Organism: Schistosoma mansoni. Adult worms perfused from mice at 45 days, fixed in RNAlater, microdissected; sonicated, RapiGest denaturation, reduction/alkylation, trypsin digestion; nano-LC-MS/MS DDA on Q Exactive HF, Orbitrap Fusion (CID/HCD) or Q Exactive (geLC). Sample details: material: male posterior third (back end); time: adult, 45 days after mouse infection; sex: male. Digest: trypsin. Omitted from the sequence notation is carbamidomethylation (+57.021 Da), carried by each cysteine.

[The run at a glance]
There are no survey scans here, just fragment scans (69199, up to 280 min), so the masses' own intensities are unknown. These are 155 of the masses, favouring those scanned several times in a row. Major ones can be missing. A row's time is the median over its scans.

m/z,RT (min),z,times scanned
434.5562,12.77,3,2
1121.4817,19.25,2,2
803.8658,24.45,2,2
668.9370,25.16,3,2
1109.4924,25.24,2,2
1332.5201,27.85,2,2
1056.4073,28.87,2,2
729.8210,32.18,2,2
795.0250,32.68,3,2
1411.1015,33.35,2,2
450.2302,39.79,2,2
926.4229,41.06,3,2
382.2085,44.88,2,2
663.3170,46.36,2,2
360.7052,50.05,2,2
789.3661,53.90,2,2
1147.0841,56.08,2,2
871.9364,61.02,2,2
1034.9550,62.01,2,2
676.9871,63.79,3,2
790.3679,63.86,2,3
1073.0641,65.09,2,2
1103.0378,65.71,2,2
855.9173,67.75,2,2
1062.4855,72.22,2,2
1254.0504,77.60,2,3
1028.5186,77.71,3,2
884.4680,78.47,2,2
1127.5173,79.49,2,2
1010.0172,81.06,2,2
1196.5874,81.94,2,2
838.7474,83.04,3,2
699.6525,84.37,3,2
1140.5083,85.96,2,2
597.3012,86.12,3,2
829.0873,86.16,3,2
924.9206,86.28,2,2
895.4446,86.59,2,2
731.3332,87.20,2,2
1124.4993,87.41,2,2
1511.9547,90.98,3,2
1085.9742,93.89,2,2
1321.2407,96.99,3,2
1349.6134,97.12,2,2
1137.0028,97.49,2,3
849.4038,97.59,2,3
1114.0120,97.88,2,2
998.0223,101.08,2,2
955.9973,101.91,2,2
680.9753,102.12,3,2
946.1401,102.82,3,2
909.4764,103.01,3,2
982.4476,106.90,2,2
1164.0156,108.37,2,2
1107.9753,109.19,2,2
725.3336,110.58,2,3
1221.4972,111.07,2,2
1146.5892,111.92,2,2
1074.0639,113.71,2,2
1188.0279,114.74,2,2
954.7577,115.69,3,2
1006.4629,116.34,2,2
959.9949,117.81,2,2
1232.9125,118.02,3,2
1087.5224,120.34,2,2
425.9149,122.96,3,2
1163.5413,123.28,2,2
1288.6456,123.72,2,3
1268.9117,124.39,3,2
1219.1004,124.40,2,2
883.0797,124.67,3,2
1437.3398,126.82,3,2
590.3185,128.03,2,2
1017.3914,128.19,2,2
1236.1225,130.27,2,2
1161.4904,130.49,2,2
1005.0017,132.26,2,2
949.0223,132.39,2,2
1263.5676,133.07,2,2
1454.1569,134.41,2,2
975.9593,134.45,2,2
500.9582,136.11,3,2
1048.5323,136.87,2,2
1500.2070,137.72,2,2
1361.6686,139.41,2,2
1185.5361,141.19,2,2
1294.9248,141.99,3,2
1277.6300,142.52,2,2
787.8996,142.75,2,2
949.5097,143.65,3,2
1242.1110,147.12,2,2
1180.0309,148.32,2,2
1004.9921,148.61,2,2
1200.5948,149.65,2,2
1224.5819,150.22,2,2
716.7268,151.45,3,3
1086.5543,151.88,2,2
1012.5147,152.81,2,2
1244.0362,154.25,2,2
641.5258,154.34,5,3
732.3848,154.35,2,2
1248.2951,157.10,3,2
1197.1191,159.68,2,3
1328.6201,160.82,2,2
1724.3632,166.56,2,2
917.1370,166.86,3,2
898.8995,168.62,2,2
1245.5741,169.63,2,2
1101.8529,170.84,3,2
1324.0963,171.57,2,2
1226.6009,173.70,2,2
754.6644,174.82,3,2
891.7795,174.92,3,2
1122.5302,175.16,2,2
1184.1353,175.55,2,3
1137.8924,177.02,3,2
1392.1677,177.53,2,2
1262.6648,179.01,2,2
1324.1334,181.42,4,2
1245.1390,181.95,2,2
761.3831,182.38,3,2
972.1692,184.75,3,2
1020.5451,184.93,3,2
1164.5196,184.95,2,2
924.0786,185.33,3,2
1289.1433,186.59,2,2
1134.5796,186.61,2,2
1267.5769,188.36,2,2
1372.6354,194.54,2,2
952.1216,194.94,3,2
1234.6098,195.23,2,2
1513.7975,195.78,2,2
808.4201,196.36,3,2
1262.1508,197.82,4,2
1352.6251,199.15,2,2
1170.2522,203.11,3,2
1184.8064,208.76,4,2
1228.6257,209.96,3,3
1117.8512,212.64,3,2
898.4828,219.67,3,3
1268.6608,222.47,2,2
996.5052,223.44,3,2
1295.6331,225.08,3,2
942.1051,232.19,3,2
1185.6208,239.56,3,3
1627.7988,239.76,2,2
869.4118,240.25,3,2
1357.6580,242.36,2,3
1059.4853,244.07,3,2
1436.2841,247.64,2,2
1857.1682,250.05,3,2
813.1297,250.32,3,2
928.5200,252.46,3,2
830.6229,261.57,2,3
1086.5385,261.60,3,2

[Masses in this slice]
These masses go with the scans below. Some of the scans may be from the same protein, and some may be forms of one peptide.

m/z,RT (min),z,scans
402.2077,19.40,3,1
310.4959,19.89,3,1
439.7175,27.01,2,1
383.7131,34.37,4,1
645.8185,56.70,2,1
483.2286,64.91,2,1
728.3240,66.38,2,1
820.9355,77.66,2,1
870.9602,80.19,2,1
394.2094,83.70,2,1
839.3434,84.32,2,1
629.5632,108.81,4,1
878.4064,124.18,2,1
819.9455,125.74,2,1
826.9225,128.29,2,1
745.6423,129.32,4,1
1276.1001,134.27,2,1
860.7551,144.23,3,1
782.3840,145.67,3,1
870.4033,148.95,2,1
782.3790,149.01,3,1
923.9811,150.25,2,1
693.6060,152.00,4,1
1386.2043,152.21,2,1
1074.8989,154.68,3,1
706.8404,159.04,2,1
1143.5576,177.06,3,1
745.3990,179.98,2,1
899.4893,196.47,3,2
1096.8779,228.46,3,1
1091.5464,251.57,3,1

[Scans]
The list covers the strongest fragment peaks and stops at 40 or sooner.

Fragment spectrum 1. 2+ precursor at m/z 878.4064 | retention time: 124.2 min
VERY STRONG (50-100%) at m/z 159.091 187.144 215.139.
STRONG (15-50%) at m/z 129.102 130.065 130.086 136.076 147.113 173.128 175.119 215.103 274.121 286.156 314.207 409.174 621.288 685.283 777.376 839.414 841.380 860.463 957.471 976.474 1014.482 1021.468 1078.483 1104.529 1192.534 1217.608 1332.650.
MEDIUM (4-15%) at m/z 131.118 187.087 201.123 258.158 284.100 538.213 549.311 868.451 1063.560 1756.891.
Peak labels: 147.11 (y1 +K); 409.17 (y3 +M[Oxidation]D); 538.21 (y4 +E); 685.28 (y5 +F); 841.38 (y7 +GV); 215.14 (b2 +TI); 314.21 (b3 +V); 129.10 (y1-18); 130.09 (y1-17); 621.29 (y5-64); 777.38 (y7-64); 1021.47 (y9-64); 1078.48 (y10-64); 1192.53 (y11-64); 187.14 (a2); 159.09 (imm. W)
Ranked matches:
1) TIVWNGPM[Oxidation]GVFEM[Oxidation]DK (0.99)
Protein: Phosphoglycerate kinase (PGK, P41759)

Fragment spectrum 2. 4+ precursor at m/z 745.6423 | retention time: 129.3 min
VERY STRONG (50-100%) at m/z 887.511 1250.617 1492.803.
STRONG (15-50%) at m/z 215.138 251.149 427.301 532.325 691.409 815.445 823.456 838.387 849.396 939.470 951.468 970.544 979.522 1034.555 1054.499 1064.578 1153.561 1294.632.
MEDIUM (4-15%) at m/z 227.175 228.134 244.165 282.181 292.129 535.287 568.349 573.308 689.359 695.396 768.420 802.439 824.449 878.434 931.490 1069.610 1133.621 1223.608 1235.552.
Peak labels: 535.29 (y5); 887.51 (y8 +PVR); 1034.56 (y9 +M[Oxidation]); 1133.62 (y10 +V); 251.15 (b2 +IH); 532.33 (b5 +PLA); 695.40 (b6 +Y); 823.46 (b7 +Q); 1064.58 (b9 +LQ); 970.54 (y9-64); 1250.62 (y22-18^2); 282.18 (int. PLA); 292.13 (int. GFS); 573.31 (int. PLAYQ)
Ranked matches:
1) IHPLAYQLQYQAAANYVM[Oxidation]PVRPGFSK at M+1 (0.85)
Protein: Casein kinase II subunit beta (G4VM90)

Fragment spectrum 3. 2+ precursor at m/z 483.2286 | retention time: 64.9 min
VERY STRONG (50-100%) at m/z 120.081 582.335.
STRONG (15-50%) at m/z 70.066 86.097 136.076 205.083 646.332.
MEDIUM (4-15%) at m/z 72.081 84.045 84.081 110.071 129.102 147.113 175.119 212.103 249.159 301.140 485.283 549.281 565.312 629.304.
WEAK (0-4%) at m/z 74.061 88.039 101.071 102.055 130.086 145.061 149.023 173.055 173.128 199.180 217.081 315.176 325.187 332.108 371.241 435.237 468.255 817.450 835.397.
Peak labels: 175.12 (y1 +R); 435.24 (y3 +LM[Oxidation]); 549.28 (y4 +N); 646.33 (y5 +P); 173.06 (b2 +DG); 371.24 (y3-64); 485.28 (y4-64); 582.34 (y5-64); 629.30 (y5-17); 88.04 (a1); 145.06 (a2); 212.10 (int. PN); 325.19 (int. PNL); 70.07 (imm. P); 86.10 (imm. L/I); 120.08 (imm. F)
Ranked matches:
1) DGFPNLM[Oxidation]R (0.99)
Protein: Cytochrome b-c1 complex subunit 8 (G4VIZ2)

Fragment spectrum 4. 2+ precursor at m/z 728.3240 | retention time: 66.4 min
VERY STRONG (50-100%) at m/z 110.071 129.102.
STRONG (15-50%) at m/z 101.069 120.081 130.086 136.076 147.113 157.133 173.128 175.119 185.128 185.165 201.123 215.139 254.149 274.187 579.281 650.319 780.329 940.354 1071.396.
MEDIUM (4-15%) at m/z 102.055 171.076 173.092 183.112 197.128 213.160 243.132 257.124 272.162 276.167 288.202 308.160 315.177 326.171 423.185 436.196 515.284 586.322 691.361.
Peak labels: 175.12 (y1 +R); 276.17 (y2 +T); 436.20 (y3 +C); 780.33 (y7); 940.35 (y8 +C); 1071.40 (y9 +M); 185.13 (b2 +AI); 272.16 (b3 +S); 254.15 (b3-18); 157.13 (a2)
Ranked matches:
1) AISLMCGTADCTR (0.99)
Protein: Niemann-pick C1 (NPC1) (A0A3Q0KEP8)

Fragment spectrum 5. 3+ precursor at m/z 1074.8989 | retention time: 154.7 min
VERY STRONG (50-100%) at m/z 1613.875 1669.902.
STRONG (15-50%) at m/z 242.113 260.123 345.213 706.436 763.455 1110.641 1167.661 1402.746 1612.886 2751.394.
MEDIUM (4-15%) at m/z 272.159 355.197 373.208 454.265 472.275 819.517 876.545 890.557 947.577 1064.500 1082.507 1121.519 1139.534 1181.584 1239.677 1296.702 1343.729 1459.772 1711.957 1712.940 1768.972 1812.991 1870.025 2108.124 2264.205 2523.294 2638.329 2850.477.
Peak labels: 1402.75 (y12); 2523.29 (y23); 2638.33 (y24 +D); 2751.39 (y25 +L); 2850.48 (y26 +V); 260.12 (b3 +TTG); 373.21 (b4 +L); 472.28 (b5 +V); 242.11 (b3-18); 355.20 (b4-18); 454.27 (b5-18); 345.21 (a4); 272.16 (int. TGL)
Ranked matches:
1) TTGLVLDCGEGATHLVPVFDAYVIPTAIHR (0.60)
Protein: Putative actin (G4VL77), if the peptide is right

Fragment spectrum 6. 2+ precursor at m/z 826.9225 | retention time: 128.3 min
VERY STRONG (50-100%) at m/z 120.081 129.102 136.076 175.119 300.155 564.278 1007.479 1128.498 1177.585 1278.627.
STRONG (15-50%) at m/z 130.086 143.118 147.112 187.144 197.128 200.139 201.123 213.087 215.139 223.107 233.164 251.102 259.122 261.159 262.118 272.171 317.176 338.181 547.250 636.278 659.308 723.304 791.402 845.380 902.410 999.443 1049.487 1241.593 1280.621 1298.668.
Peak labels: 175.12 (y1 +R); 338.18 (y2 +Y); 564.28 (y4 +PE); 791.40 (y6 +QV); 1007.48 (y8 +SE); 1177.59 (y10 +GL); 1278.63 (y11 +T); 262.12 (b2 +FN); 547.25 (y4-17); 187.14 (int. LT-28); 197.13 (int. VP); 201.12 (int. LS); 215.14 (int. LT); 120.08 (imm. F); 136.08 (imm. Y)
Ranked matches:
1) FNLTGLSEQVPEYR (0.90)
Protein: Casein kinase II subunit beta (G4VM90)

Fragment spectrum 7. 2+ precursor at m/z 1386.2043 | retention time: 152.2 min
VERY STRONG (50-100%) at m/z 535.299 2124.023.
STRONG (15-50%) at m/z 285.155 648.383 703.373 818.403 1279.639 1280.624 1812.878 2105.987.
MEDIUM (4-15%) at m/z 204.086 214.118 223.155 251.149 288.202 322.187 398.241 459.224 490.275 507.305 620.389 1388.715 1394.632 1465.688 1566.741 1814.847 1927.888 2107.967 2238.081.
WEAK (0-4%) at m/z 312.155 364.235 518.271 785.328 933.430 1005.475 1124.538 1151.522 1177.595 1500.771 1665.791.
Peak labels: 288.20 (y2 +IR); 703.37 (y6); 818.40 (y7 +D); 933.43 (y8 +D); 1151.52 (y10 +FA); 1279.64 (y11 +K); 1394.63 (y12 +D); 1465.69 (y13 +A); 1566.74 (y14 +T); 1665.79 (y15 +V); 1812.88 (y16 +F); 1927.89 (y17 +D); 2124.02 (y19 +PV); 214.12 (b2 +NV); 285.16 (b3 +A); 398.24 (b4 +I); 535.30 (b5 +H); 648.38 (b6 +L); 1005.48 (y18-17^2); 2105.99 (y19-18); 518.27 (b5-17); 507.31 (a5); 620.39 (a6); 223.16 (int. IH-28); 251.15 (int. IH); 312.16 (int. PVD); 322.19 (int. AIH); 364.24 (int. IHL); 459.22 (int. PVDF)
Ranked matches:
1) NVAIHLPVDFVTADKFADDANTEIR (0.99)
Protein: Phosphoglycerate kinase (PGK, P41759)

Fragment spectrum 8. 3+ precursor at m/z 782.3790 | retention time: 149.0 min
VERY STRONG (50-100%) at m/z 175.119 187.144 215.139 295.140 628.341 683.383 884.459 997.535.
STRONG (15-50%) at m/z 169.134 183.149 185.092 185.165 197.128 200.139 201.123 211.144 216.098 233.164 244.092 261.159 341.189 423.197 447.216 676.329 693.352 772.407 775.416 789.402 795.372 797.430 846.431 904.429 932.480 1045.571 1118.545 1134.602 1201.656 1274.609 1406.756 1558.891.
Peak labels: 1274.61 (y11); 215.14 (b2 +TI); 197.13 (b2-18); 187.14 (a2)
Ranked matches:
1) TIVWNGPM[Oxidation]GVFEMDKFATGTK (0.55)
Protein: Phosphoglycerate kinase (PGK, P41759), if the peptide is right

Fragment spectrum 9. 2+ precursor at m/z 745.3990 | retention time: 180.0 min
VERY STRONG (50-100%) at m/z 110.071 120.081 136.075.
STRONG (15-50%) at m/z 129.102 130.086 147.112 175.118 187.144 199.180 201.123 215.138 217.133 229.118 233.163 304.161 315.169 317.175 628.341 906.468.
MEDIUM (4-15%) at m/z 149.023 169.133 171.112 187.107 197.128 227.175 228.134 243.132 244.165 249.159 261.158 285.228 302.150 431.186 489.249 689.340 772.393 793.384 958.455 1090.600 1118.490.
Peak labels: nothing assigned
Ranked matches: none found

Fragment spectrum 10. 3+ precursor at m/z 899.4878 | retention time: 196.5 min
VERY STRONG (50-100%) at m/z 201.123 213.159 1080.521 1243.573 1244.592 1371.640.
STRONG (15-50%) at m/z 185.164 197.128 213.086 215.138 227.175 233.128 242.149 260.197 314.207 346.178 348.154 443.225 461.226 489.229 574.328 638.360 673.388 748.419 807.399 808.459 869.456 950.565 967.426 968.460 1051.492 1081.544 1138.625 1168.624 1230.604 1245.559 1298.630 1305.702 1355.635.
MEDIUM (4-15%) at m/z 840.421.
Peak labels: nothing assigned
Ranked matches: no confident match

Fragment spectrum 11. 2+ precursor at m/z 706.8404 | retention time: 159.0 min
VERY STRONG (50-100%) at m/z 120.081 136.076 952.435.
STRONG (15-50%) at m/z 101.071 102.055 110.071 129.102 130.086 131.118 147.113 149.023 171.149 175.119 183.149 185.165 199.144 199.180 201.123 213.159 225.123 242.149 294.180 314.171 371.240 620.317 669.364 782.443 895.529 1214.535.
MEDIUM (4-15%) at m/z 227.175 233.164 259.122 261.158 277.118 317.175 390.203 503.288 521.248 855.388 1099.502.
Peak labels: 175.12 (y1 +R); 855.39 (y7); 952.44 (y8 +P); 1099.50 (y9 +F); 1214.54 (y10 +D); 199.14 (b2 +VV); 314.17 (b3 +D); 171.15 (a2); 120.08 (imm. F)
Ranked matches:
1) VVDFPSMMSLMR (0.90)
Protein: Phospholipase B-like (A0A5K4F1M4)

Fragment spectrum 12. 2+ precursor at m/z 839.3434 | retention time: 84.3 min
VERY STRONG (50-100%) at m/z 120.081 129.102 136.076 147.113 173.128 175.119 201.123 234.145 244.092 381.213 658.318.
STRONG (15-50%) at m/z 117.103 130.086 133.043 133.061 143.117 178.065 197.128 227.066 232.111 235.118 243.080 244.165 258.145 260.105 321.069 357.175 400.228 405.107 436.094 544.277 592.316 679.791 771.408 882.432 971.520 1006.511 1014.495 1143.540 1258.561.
Peak labels: 147.11 (y1 +K); 234.15 (y2 +S); 381.21 (y3 +F); 544.28 (y4 +Y); 658.32 (y5 +N); 771.41 (y6 +L); 1014.50 (y8 +DQ); 1143.54 (y9 +E); 1258.56 (y10 +D); 260.11 (b2 +VC); 129.10 (y1-18); 130.09 (y1-17); 882.43 (y7-17); 232.11 (a2); 244.09 (int. DQ); 321.07 (int. CC); 357.18 (int. DQL); 405.11 (int. CDE); 436.09 (int. CCD); 120.08 (imm. F); 133.04 (imm. C(cam)); 136.08 (imm. Y)
Ranked matches:
1) VCCDEDQLNYFSK (0.99)
Protein: Niemann-pick C1 (NPC1) (A0A3Q0KEP8)

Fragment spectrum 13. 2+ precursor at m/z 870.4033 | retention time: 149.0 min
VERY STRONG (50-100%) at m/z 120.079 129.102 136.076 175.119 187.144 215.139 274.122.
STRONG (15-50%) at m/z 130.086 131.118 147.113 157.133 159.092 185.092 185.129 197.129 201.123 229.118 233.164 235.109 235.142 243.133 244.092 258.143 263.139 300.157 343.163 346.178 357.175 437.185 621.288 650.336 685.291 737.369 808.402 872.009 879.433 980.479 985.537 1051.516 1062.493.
Relative to scan 1, the neutral mass is about 16.01 Da lighter. The peaks in common include that scan's b2, y1 and y5.
Peak labels: 147.11 (y1 +K); 685.29 (y5); 215.14 (b2 +TI); 129.10 (y1-18); 130.09 (y1-17); 621.29 (y5-64); 1062.49 (y10-64); 197.13 (b2-18); 187.14 (a2); 120.08 (imm. F); 159.09 (imm. W)
Ranked matches:
1) TIVWNGPMGVFEM[Oxidation]DK (0.55)
2) TIVWNGPM[Oxidation]GVFEMDK (0.05)
The peaks do not settle the modification site.
Protein: Phosphoglycerate kinase (PGK, P41759), if the peptide is right

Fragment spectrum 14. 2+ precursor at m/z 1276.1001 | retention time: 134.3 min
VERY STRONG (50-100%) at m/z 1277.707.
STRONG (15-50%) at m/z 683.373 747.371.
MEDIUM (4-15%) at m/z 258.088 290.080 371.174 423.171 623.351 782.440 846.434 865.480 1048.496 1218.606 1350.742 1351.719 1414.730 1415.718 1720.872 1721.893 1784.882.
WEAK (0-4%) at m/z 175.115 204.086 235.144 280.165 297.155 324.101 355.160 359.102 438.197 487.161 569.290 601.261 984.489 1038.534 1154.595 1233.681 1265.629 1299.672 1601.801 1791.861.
Peak labels: 747.37 (y7); 846.43 (y8 +V); 1048.50 (y10 +SD); 1218.61 (y12 +GL); 1414.73 (y14 +PV); 1784.88 (y17 +PCL); 423.17 (b3 +VYC); 683.37 (y7-64); 782.44 (y8-64); 1299.67 (y13-18); 235.14 (a2)
Ranked matches:
1) VYCESQPCLPVGLSDVPGEAM[Oxidation]VK (0.90)
Protein: Casein kinase II subunit beta (G4VM90)

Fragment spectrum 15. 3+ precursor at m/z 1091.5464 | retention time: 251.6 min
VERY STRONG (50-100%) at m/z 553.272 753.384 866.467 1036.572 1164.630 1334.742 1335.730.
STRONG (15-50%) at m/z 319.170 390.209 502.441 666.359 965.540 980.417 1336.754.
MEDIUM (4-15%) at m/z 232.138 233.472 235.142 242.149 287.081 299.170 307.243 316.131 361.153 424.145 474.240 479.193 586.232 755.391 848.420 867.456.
Peak labels: 232.14 (y2 +GR); 319.17 (y3 +S); 390.21 (y4 +A); 553.27 (y5 +Y); 666.36 (y6 +L); 753.38 (y7 +S); 866.47 (y8 +L)
Ranked matches:
1) MAEIM[Oxidation]FEQFHAPAVYISIQAILSLYASGR (0.75)
2) M[Oxidation]AEIMFEQFHAPAVYISIQAILSLYASGR (0.15)
The peaks do not settle the modification site.
Protein: Putative actin (G4VL77)

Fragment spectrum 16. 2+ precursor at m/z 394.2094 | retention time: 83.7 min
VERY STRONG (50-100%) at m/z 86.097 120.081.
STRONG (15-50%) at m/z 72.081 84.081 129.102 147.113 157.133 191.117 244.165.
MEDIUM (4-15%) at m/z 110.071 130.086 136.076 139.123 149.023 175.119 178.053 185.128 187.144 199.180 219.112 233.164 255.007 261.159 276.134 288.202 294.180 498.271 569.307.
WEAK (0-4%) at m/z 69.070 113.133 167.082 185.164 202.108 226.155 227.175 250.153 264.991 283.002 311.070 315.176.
Peak labels: 147.11 (y1 +K); 294.18 (y2 +F); 498.27 (y4 +GF); 569.31 (y5 +A); 219.11 (b2 +AF); 129.10 (y1-18); 130.09 (y1-17); 191.12 (a2); 276.13 (int. FAG); 84.08 (imm. K-17); 120.08 (imm. F)
Ranked matches:
1) AFAGFFK (0.99)
Protein: Cytochrome b-c1 complex subunit 8 (G4VIZ2)

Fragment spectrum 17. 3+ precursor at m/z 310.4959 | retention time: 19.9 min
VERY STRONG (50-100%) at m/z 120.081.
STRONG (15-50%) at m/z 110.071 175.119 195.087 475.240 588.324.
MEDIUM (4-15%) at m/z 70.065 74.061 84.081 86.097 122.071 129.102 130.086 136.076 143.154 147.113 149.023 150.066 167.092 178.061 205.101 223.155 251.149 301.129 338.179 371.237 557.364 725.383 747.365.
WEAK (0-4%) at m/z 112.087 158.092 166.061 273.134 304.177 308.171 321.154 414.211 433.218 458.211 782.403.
Peak labels: 175.12 (y1 +R); 338.18 (y2 +Y); 475.24 (y3 +H); 588.32 (y4 +L); 725.38 (y5 +H); 782.40 (y6 +G); 158.09 (y1-17); 321.15 (y2-17); 458.21 (y3-17); 167.09 (int. GH-28); 195.09 (int. GH); 223.16 (int. HL-28); 251.15 (int. HL); 273.13 (int. HY-28); 301.13 (int. HY); 308.17 (int. GHL); 414.21 (int. LHY); 86.10 (imm. L/I); 110.07 (imm. H); 112.09 (imm. R-17); 120.08 (imm. F); 136.08 (imm. Y)
Ranked matches:
1) FGHLHYR (0.99)
Protein: Cytochrome b-c1 complex subunit 8 (G4VIZ2)

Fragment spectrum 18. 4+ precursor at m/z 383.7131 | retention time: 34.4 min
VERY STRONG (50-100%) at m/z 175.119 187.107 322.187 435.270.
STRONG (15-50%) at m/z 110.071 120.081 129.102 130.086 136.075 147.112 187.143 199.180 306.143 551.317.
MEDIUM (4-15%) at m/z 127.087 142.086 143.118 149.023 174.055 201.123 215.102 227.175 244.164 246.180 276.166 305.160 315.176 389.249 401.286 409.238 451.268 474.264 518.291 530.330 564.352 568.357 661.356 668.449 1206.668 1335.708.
Peak labels: 175.12 (y1 +R); 401.29 (y3 +LL); 530.33 (y4 +E); 1206.67 (y10); 1335.71 (y11 +E); 110.07 (imm. H)
Ranked matches:
1) VPENRPTAHELLR (0.90)
Protein: non-specific serine/threonine protein kinase (G4VR95)

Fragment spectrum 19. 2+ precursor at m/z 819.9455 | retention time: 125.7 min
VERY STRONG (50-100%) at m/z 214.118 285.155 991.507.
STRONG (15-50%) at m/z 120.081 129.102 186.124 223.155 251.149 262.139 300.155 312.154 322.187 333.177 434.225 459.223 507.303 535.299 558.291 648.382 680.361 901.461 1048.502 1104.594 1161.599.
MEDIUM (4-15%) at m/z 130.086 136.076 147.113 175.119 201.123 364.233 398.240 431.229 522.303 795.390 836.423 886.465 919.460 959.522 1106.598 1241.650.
Against scan 7, the neutral mass is about 1132.52 Da lighter. The peaks in common include scan 7's b2, b3, b4, b5 and b6. Moved by the same mass: scan 7's y13 to 333.18 (y3 here), y14 to 434.23 (y4 here), y16 to 680.36 (y6 here), y17 to 795.39 (y7 here), y19 to 991.51 (y9 here).
Peak labels: 147.11 (y1 +K); 262.14 (y2 +D); 333.18 (y3 +A); 434.23 (y4 +T); 680.36 (y6 +FV); 795.39 (y7 +D); 991.51 (y9 +PV); 1104.59 (y10 +L); 1241.65 (y11 +H); 214.12 (b2 +NV); 285.16 (b3 +A); 398.24 (b4 +I); 535.30 (b5 +H); 648.38 (b6 +L); 959.52 (b9 +PVD); 1106.60 (b10 +F); 129.10 (y1-18); 130.09 (y1-17); 186.12 (a2); 507.30 (a5); 201.12 (int. VT); 223.16 (int. IH-28); 251.15 (int. IH); 312.15 (int. PVD); 322.19 (int. AIH); 364.23 (int. IHL); 459.22 (int. PVDF); 558.29 (int. PVDFV); 120.08 (imm. F)
Ranked matches:
1) NVAIHLPVDFVTADK (0.99)
Protein: Phosphoglycerate kinase (PGK, P41759)

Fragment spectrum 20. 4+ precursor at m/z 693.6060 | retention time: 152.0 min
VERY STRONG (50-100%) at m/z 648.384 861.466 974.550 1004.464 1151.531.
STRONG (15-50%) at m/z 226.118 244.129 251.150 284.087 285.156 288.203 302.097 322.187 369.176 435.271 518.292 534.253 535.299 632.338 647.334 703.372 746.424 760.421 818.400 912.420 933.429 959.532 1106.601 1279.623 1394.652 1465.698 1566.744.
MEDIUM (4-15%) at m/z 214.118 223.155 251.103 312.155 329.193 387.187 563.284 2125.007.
Same neutral mass as scan 7, in a different charge state and at about the same time. Recurring here: that scan's y6, y7, y8, y10, y11, y12, y13 and y14.
Peak labels: 288.20 (y2 +IR); 518.29 (y4 +TE); 632.34 (y5 +N); 703.37 (y6 +A); 818.40 (y7 +D); 933.43 (y8 +D); 1004.46 (y9 +A); 1151.53 (y10 +F); 1279.62 (y11 +K); 1394.65 (y12 +D); 1465.70 (y13 +A); 1566.74 (y14 +T); 214.12 (b2 +NV); 285.16 (b3 +A); 535.30 (b5 +IH); 648.38 (b6 +L); 959.53 (b9 +PVD); 1106.60 (b10 +F); 223.16 (int. IH-28); 244.13 (int. DK); 251.15 (int. IH); 302.10 (int. ADD); 312.16 (int. PVD); 322.19 (int. AIH); 387.19 (int. VTAD); 435.27 (int. AIHL)
Ranked matches:
1) NVAIHLPVDFVTADKFADDANTEIR (0.99)
Protein: Phosphoglycerate kinase (PGK, P41759)

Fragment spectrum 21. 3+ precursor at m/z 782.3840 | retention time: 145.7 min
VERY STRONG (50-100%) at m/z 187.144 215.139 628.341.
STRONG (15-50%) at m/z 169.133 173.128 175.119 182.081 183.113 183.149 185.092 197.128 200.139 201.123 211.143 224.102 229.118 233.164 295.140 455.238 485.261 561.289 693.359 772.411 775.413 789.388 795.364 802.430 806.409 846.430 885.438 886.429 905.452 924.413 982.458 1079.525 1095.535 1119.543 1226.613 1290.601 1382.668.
Peak labels: 1290.60 (y11); 215.14 (b2 +TI); 1226.61 (y11-64); 197.13 (b2-18); 187.14 (a2)
Ranked matches:
1) TIVWNGPMGVFEM[Oxidation]DKFATGTK (0.60)
Protein: Phosphoglycerate kinase (PGK, P41759), if the peptide is right

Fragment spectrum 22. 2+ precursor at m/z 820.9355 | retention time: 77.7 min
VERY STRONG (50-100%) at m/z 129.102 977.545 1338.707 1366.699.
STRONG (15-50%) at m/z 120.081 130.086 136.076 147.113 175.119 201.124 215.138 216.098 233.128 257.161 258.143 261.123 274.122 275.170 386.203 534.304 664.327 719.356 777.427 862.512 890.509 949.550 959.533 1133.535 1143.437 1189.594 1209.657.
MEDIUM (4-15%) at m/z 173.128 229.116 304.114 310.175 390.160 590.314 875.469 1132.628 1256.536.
Peak labels: 147.11 (y1 +K); 275.17 (y2 +Q); 664.33 (y5 +PYE); 777.43 (b7); 890.51 (b8 +L); 977.55 (b9 +S); 1366.70 (b12 +PYE); 129.10 (y1-18); 130.09 (y1-17); 257.16 (y2-18); 258.14 (y2-17); 386.20 (y3-18); 959.53 (b9-18); 862.51 (a8); 949.55 (a9); 1338.71 (a12); 136.08 (imm. Y)
Ranked matches:
1) RGVITYSLSPYEQK (0.90)
Protein: Cytochrome b-c1 complex subunit 8 (G4VIZ2)

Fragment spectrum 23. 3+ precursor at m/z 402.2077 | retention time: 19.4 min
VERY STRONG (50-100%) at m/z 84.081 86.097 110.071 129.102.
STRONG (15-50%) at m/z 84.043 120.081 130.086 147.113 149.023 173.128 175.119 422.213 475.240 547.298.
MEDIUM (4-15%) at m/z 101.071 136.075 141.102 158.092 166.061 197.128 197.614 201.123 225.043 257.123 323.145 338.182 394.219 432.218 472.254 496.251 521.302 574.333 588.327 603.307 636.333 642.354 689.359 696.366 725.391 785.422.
Against scan 17, the neutral mass is about 275.14 Da heavier. Recurring here: that scan's y1, y2, y3 and y4.
Peak labels: 175.12 (y1 +R); 338.18 (y2 +Y); 475.24 (y3 +H); 588.33 (y4 +L); 158.09 (y1-17); 84.08 (imm. K-17); 86.10 (imm. L/I); 110.07 (imm. H); 120.08 (imm. F); 136.08 (imm. Y)
Ranked matches:
1) M[Oxidation]KFGHLHYR (0.85)
2) KEGGHSLSSFR (0.05)
More than one sequence is compatible with the scan.
Protein: Cytochrome b-c1 complex subunit 8 (G4VIZ2)

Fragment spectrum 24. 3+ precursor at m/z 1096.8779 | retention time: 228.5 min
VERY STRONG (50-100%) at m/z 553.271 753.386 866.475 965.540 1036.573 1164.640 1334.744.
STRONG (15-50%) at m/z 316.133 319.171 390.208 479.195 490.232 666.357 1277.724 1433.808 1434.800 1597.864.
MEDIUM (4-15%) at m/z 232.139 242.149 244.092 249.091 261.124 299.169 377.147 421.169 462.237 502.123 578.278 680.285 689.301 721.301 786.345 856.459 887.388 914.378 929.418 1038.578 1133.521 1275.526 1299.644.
Peak labels: 232.14 (y2 +GR); 319.17 (y3 +S); 390.21 (y4 +A); 553.27 (y5 +Y); 666.36 (y6 +L); 753.39 (y7 +S); 866.48 (y8 +L)
Ranked matches:
1) M[Oxidation]AEIM[Oxidation]FEQFHAPAVYISIQAILSLYASGR (0.90)
Protein: Putative actin (G4VL77)

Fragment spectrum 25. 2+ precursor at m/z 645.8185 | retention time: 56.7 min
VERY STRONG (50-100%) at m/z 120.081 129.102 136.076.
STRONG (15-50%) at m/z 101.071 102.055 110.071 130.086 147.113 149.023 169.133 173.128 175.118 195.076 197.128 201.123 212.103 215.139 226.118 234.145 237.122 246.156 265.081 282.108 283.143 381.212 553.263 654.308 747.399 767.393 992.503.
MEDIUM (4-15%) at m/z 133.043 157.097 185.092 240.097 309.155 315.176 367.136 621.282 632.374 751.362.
Peak labels: 147.11 (y1 +K); 234.15 (y2 +S); 381.21 (y3 +F); 553.26 (y5 +GD); 654.31 (y6 +T); 767.39 (y7 +L); 992.50 (y9 +PQ); 212.10 (b2 +NP); 129.10 (y1-18); 130.09 (y1-17); 195.08 (b2-17); 282.11 (b3-17); 101.07 (imm. Q); 120.08 (imm. F)
Ranked matches:
1) NPSPQLTGDFSK (0.99)
Protein: non-specific serine/threonine protein kinase (G4VR95)

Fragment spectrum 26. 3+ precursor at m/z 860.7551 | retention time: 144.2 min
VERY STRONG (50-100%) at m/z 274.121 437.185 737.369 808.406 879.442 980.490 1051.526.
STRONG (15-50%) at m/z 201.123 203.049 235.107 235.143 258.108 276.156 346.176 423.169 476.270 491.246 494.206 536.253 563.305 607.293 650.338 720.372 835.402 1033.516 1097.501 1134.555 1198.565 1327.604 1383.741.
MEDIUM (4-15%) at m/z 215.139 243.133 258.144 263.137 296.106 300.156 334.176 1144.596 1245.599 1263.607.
Peak labels: nothing assigned
Ranked matches: unassigned

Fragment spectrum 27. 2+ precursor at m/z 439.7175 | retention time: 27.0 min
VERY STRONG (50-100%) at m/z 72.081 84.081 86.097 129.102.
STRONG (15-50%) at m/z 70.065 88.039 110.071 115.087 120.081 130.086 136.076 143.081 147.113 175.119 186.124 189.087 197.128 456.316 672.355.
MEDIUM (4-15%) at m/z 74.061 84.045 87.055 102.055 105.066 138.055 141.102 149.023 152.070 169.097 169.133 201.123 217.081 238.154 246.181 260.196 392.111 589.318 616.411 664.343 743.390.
Peak labels: 147.11 (y1 +K); 246.18 (y2 +V); 589.32 (y5 +DEV); 143.08 (b2 +AA); 129.10 (y1-18); 130.09 (y1-17); 672.36 (y6-64); 743.39 (y7-64); 115.09 (a2); 392.11 (int. M[Oxidation]DE); 72.08 (imm. V); 84.05 (imm. E-18); 84.08 (imm. K-17); 88.04 (imm. D); 102.06 (imm. E)
Ranked matches:
1) AAM[Oxidation]DEVVK (0.99)
Protein: Phosphoglycerate kinase (PGK, P41759)

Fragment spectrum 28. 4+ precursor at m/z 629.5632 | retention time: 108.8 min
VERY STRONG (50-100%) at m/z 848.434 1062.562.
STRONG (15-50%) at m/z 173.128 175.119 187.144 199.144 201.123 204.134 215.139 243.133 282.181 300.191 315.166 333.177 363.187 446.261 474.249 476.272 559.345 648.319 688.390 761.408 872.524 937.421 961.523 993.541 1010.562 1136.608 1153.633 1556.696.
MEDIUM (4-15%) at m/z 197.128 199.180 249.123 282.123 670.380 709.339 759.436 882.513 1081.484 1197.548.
Peak labels: 204.13 (y2 +GK); 333.18 (y3 +E); 446.26 (y4 +L); 559.35 (y5 +L); 688.39 (y6 +E); 1197.55 (b10); 1556.70 (b15); 315.17 (y3-18); 670.38 (y6-18)
Ranked matches:
1) WDTEDKVSHVSTGGGASLELLEGK (0.90)
Protein: Phosphoglycerate kinase (PGK, P41759)

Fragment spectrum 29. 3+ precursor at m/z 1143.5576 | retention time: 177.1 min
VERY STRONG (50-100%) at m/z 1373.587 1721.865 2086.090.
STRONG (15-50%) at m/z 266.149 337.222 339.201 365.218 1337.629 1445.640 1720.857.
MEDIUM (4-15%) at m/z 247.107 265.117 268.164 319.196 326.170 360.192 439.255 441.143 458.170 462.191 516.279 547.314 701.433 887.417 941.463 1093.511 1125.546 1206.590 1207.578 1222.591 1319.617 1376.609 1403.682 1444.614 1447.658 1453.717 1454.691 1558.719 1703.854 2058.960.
Peak labels: nothing assigned
Ranked matches: unidentified

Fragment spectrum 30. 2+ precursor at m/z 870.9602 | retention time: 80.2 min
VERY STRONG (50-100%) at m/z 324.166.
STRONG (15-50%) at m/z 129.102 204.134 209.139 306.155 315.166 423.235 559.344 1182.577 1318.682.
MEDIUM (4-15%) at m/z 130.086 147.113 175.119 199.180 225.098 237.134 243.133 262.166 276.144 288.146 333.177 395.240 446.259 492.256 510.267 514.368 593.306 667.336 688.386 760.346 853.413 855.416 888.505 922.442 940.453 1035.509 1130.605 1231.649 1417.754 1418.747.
Compared with scan 28, the neutral mass is about 774.32 Da lighter. The peaks in common include scan 28's y2, y3, y4, y5 and y6. Shifted by that mass: that scan's b10 to 423.24 (b4 here).
Peak labels: 147.11 (y1 +K); 204.13 (y2 +G); 333.18 (y3 +E); 446.26 (y4 +L); 559.34 (y5 +L); 688.39 (y6 +E); 888.51 (y8 +SL); 1130.61 (y12); 1231.65 (y13 +T); 1318.68 (y14 +S); 1417.75 (y15 +V); 324.17 (b3 +VSH); 423.24 (b4 +V); 510.27 (b5 +S); 853.41 (b10); 940.45 (b11 +S); 1182.58 (b13 +LE); 129.10 (y1-18); 130.09 (y1-17); 315.17 (y3-18); 306.16 (b3-18); 492.26 (b5-18); 593.31 (b6-18); 922.44 (b11-18); 395.24 (a4); 209.14 (int. HV-28); 225.10 (int. SH); 237.13 (int. HV); 243.13 (int. LE)
Ranked matches:
1) VSHVSTGGGASLELLEGK (0.99)
Protein: Phosphoglycerate kinase (PGK, P41759)

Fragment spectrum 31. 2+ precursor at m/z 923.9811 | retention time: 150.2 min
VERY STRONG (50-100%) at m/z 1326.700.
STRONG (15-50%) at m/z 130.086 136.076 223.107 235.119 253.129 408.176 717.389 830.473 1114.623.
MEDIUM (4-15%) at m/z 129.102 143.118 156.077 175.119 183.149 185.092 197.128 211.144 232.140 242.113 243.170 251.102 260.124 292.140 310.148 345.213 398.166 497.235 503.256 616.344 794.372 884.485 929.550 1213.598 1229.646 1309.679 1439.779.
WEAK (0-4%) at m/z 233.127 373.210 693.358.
Peak labels: 175.12 (y1 +R); 232.14 (y2 +G); 497.24 (b6-18)
Ranked matches:
1) LASAGDRSSNTTLNRAGR (0.35)

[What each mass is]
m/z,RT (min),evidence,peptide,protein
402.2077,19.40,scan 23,M[Oxidation]KFGHLHYR,Cytochrome b-c1 complex subunit 8 (G4VIZ2)
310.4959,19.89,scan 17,FGHLHYR,Cytochrome b-c1 complex subunit 8 (G4VIZ2)
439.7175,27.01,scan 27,AAM[Oxidation]DEVVK,PGK
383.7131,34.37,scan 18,VPENRPTAHELLR,non-specific serine/threonine protein kinase (G4VR95)
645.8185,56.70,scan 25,NPSPQLTGDFSK,non-specific serine/threonine protein kinase (G4VR95)
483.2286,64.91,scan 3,DGFPNLM[Oxidation]R,Cytochrome b-c1 complex subunit 8 (G4VIZ2)
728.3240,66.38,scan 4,AISLMCGTADCTR,Niemann-pick C1 (NPC1) (A0A3Q0KEP8)
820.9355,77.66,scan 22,RGVITYSLSPYEQK,Cytochrome b-c1 complex subunit 8 (G4VIZ2)
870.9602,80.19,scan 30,VSHVSTGGGASLELLEGK,PGK
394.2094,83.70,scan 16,AFAGFFK,Cytochrome b-c1 complex subunit 8 (G4VIZ2)
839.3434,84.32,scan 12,VCCDEDQLNYFSK,Niemann-pick C1 (NPC1) (A0A3Q0KEP8)
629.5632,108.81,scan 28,WDTEDKVSHVSTGGGASLELLEGK,PGK
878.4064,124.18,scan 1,TIVWNGPM[Oxidation]GVFEM[Oxidation]DK,PGK
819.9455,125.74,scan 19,NVAIHLPVDFVTADK,PGK
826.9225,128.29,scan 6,FNLTGLSEQVPEYR,Casein kinase II subunit beta (G4VM90)
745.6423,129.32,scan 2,IHPLAYQLQYQAAANYVM[Oxidation]PVRPGFSK at M+1,Casein kinase II subunit beta (G4VM90)
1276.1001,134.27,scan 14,VYCESQPCLPVGLSDVPGEAM[Oxidation]VK,Casein kinase II subunit beta (G4VM90)
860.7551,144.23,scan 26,unassigned,-
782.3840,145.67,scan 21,TIVWNGPMGVFEM[Oxidation]DKFATGTK (uncertain),"PGK, if the peptide is right"
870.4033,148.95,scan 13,TIVWNGPMGVFEM[Oxidation]DK (uncertain),"PGK, if the peptide is right"
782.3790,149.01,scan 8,TIVWNGPM[Oxidation]GVFEMDKFATGTK (uncertain),"PGK, if the peptide is right"
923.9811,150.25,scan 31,LASAGDRSSNTTLNRAGR (only a guess),-
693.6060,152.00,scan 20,NVAIHLPVDFVTADKFADDANTEIR,PGK
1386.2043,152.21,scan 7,NVAIHLPVDFVTADKFADDANTEIR,PGK
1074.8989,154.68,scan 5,TTGLVLDCGEGATHLVPVFDAYVIPTAIHR (uncertain),"Putative actin (G4VL77), if the peptide is right"
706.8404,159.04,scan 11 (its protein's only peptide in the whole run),VVDFPSMMSLMR,Phospholipase B-like (A0A5K4F1M4) (rests on one peptide)
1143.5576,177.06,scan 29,unassigned,-
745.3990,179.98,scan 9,unassigned,-
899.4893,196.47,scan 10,unassigned,-
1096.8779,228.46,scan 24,M[Oxidation]AEIM[Oxidation]FEQFHAPAVYISIQAILSLYASGR,Putative actin (G4VL77)
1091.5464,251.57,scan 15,MAEIM[Oxidation]FEQFHAPAVYISIQAILSLYASGR (site uncertain),Putative actin (G4VL77)

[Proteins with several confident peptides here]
- Scans 1, 7, 19, 20, 27, 28 and 30: 6 peptides of Phosphoglycerate kinase (PGK, P41759). These scans cover residues 275-299, 331-345, 352-359 and 381-404 of its 416 residues. Scans 8, 13 and 21 may belong here too.
- Scans 2, 6 and 14: 3 peptides of Casein kinase II subunit beta (G4VM90). These scans cover residues 34-47, 110-132 and 190-215 of its 217 residues.
- Scans 3, 16, 17, 22 and 23: 5 peptides of Cytochrome b-c1 complex subunit 8 (G4VIZ2). These scans cover residues 1-38 of its 77 residues.
- Scans 4 and 12: 2 peptides of Niemann-pick C1 (NPC1) (A0A3Q0KEP8). These scans cover residues 72-84 and 158-170 of its 1439 residues.
- Scans 18 and 25: 2 peptides of non-specific serine/threonine protein kinase (G4VR95). These scans cover residues 229-240 and 253-265 of its 621 residues.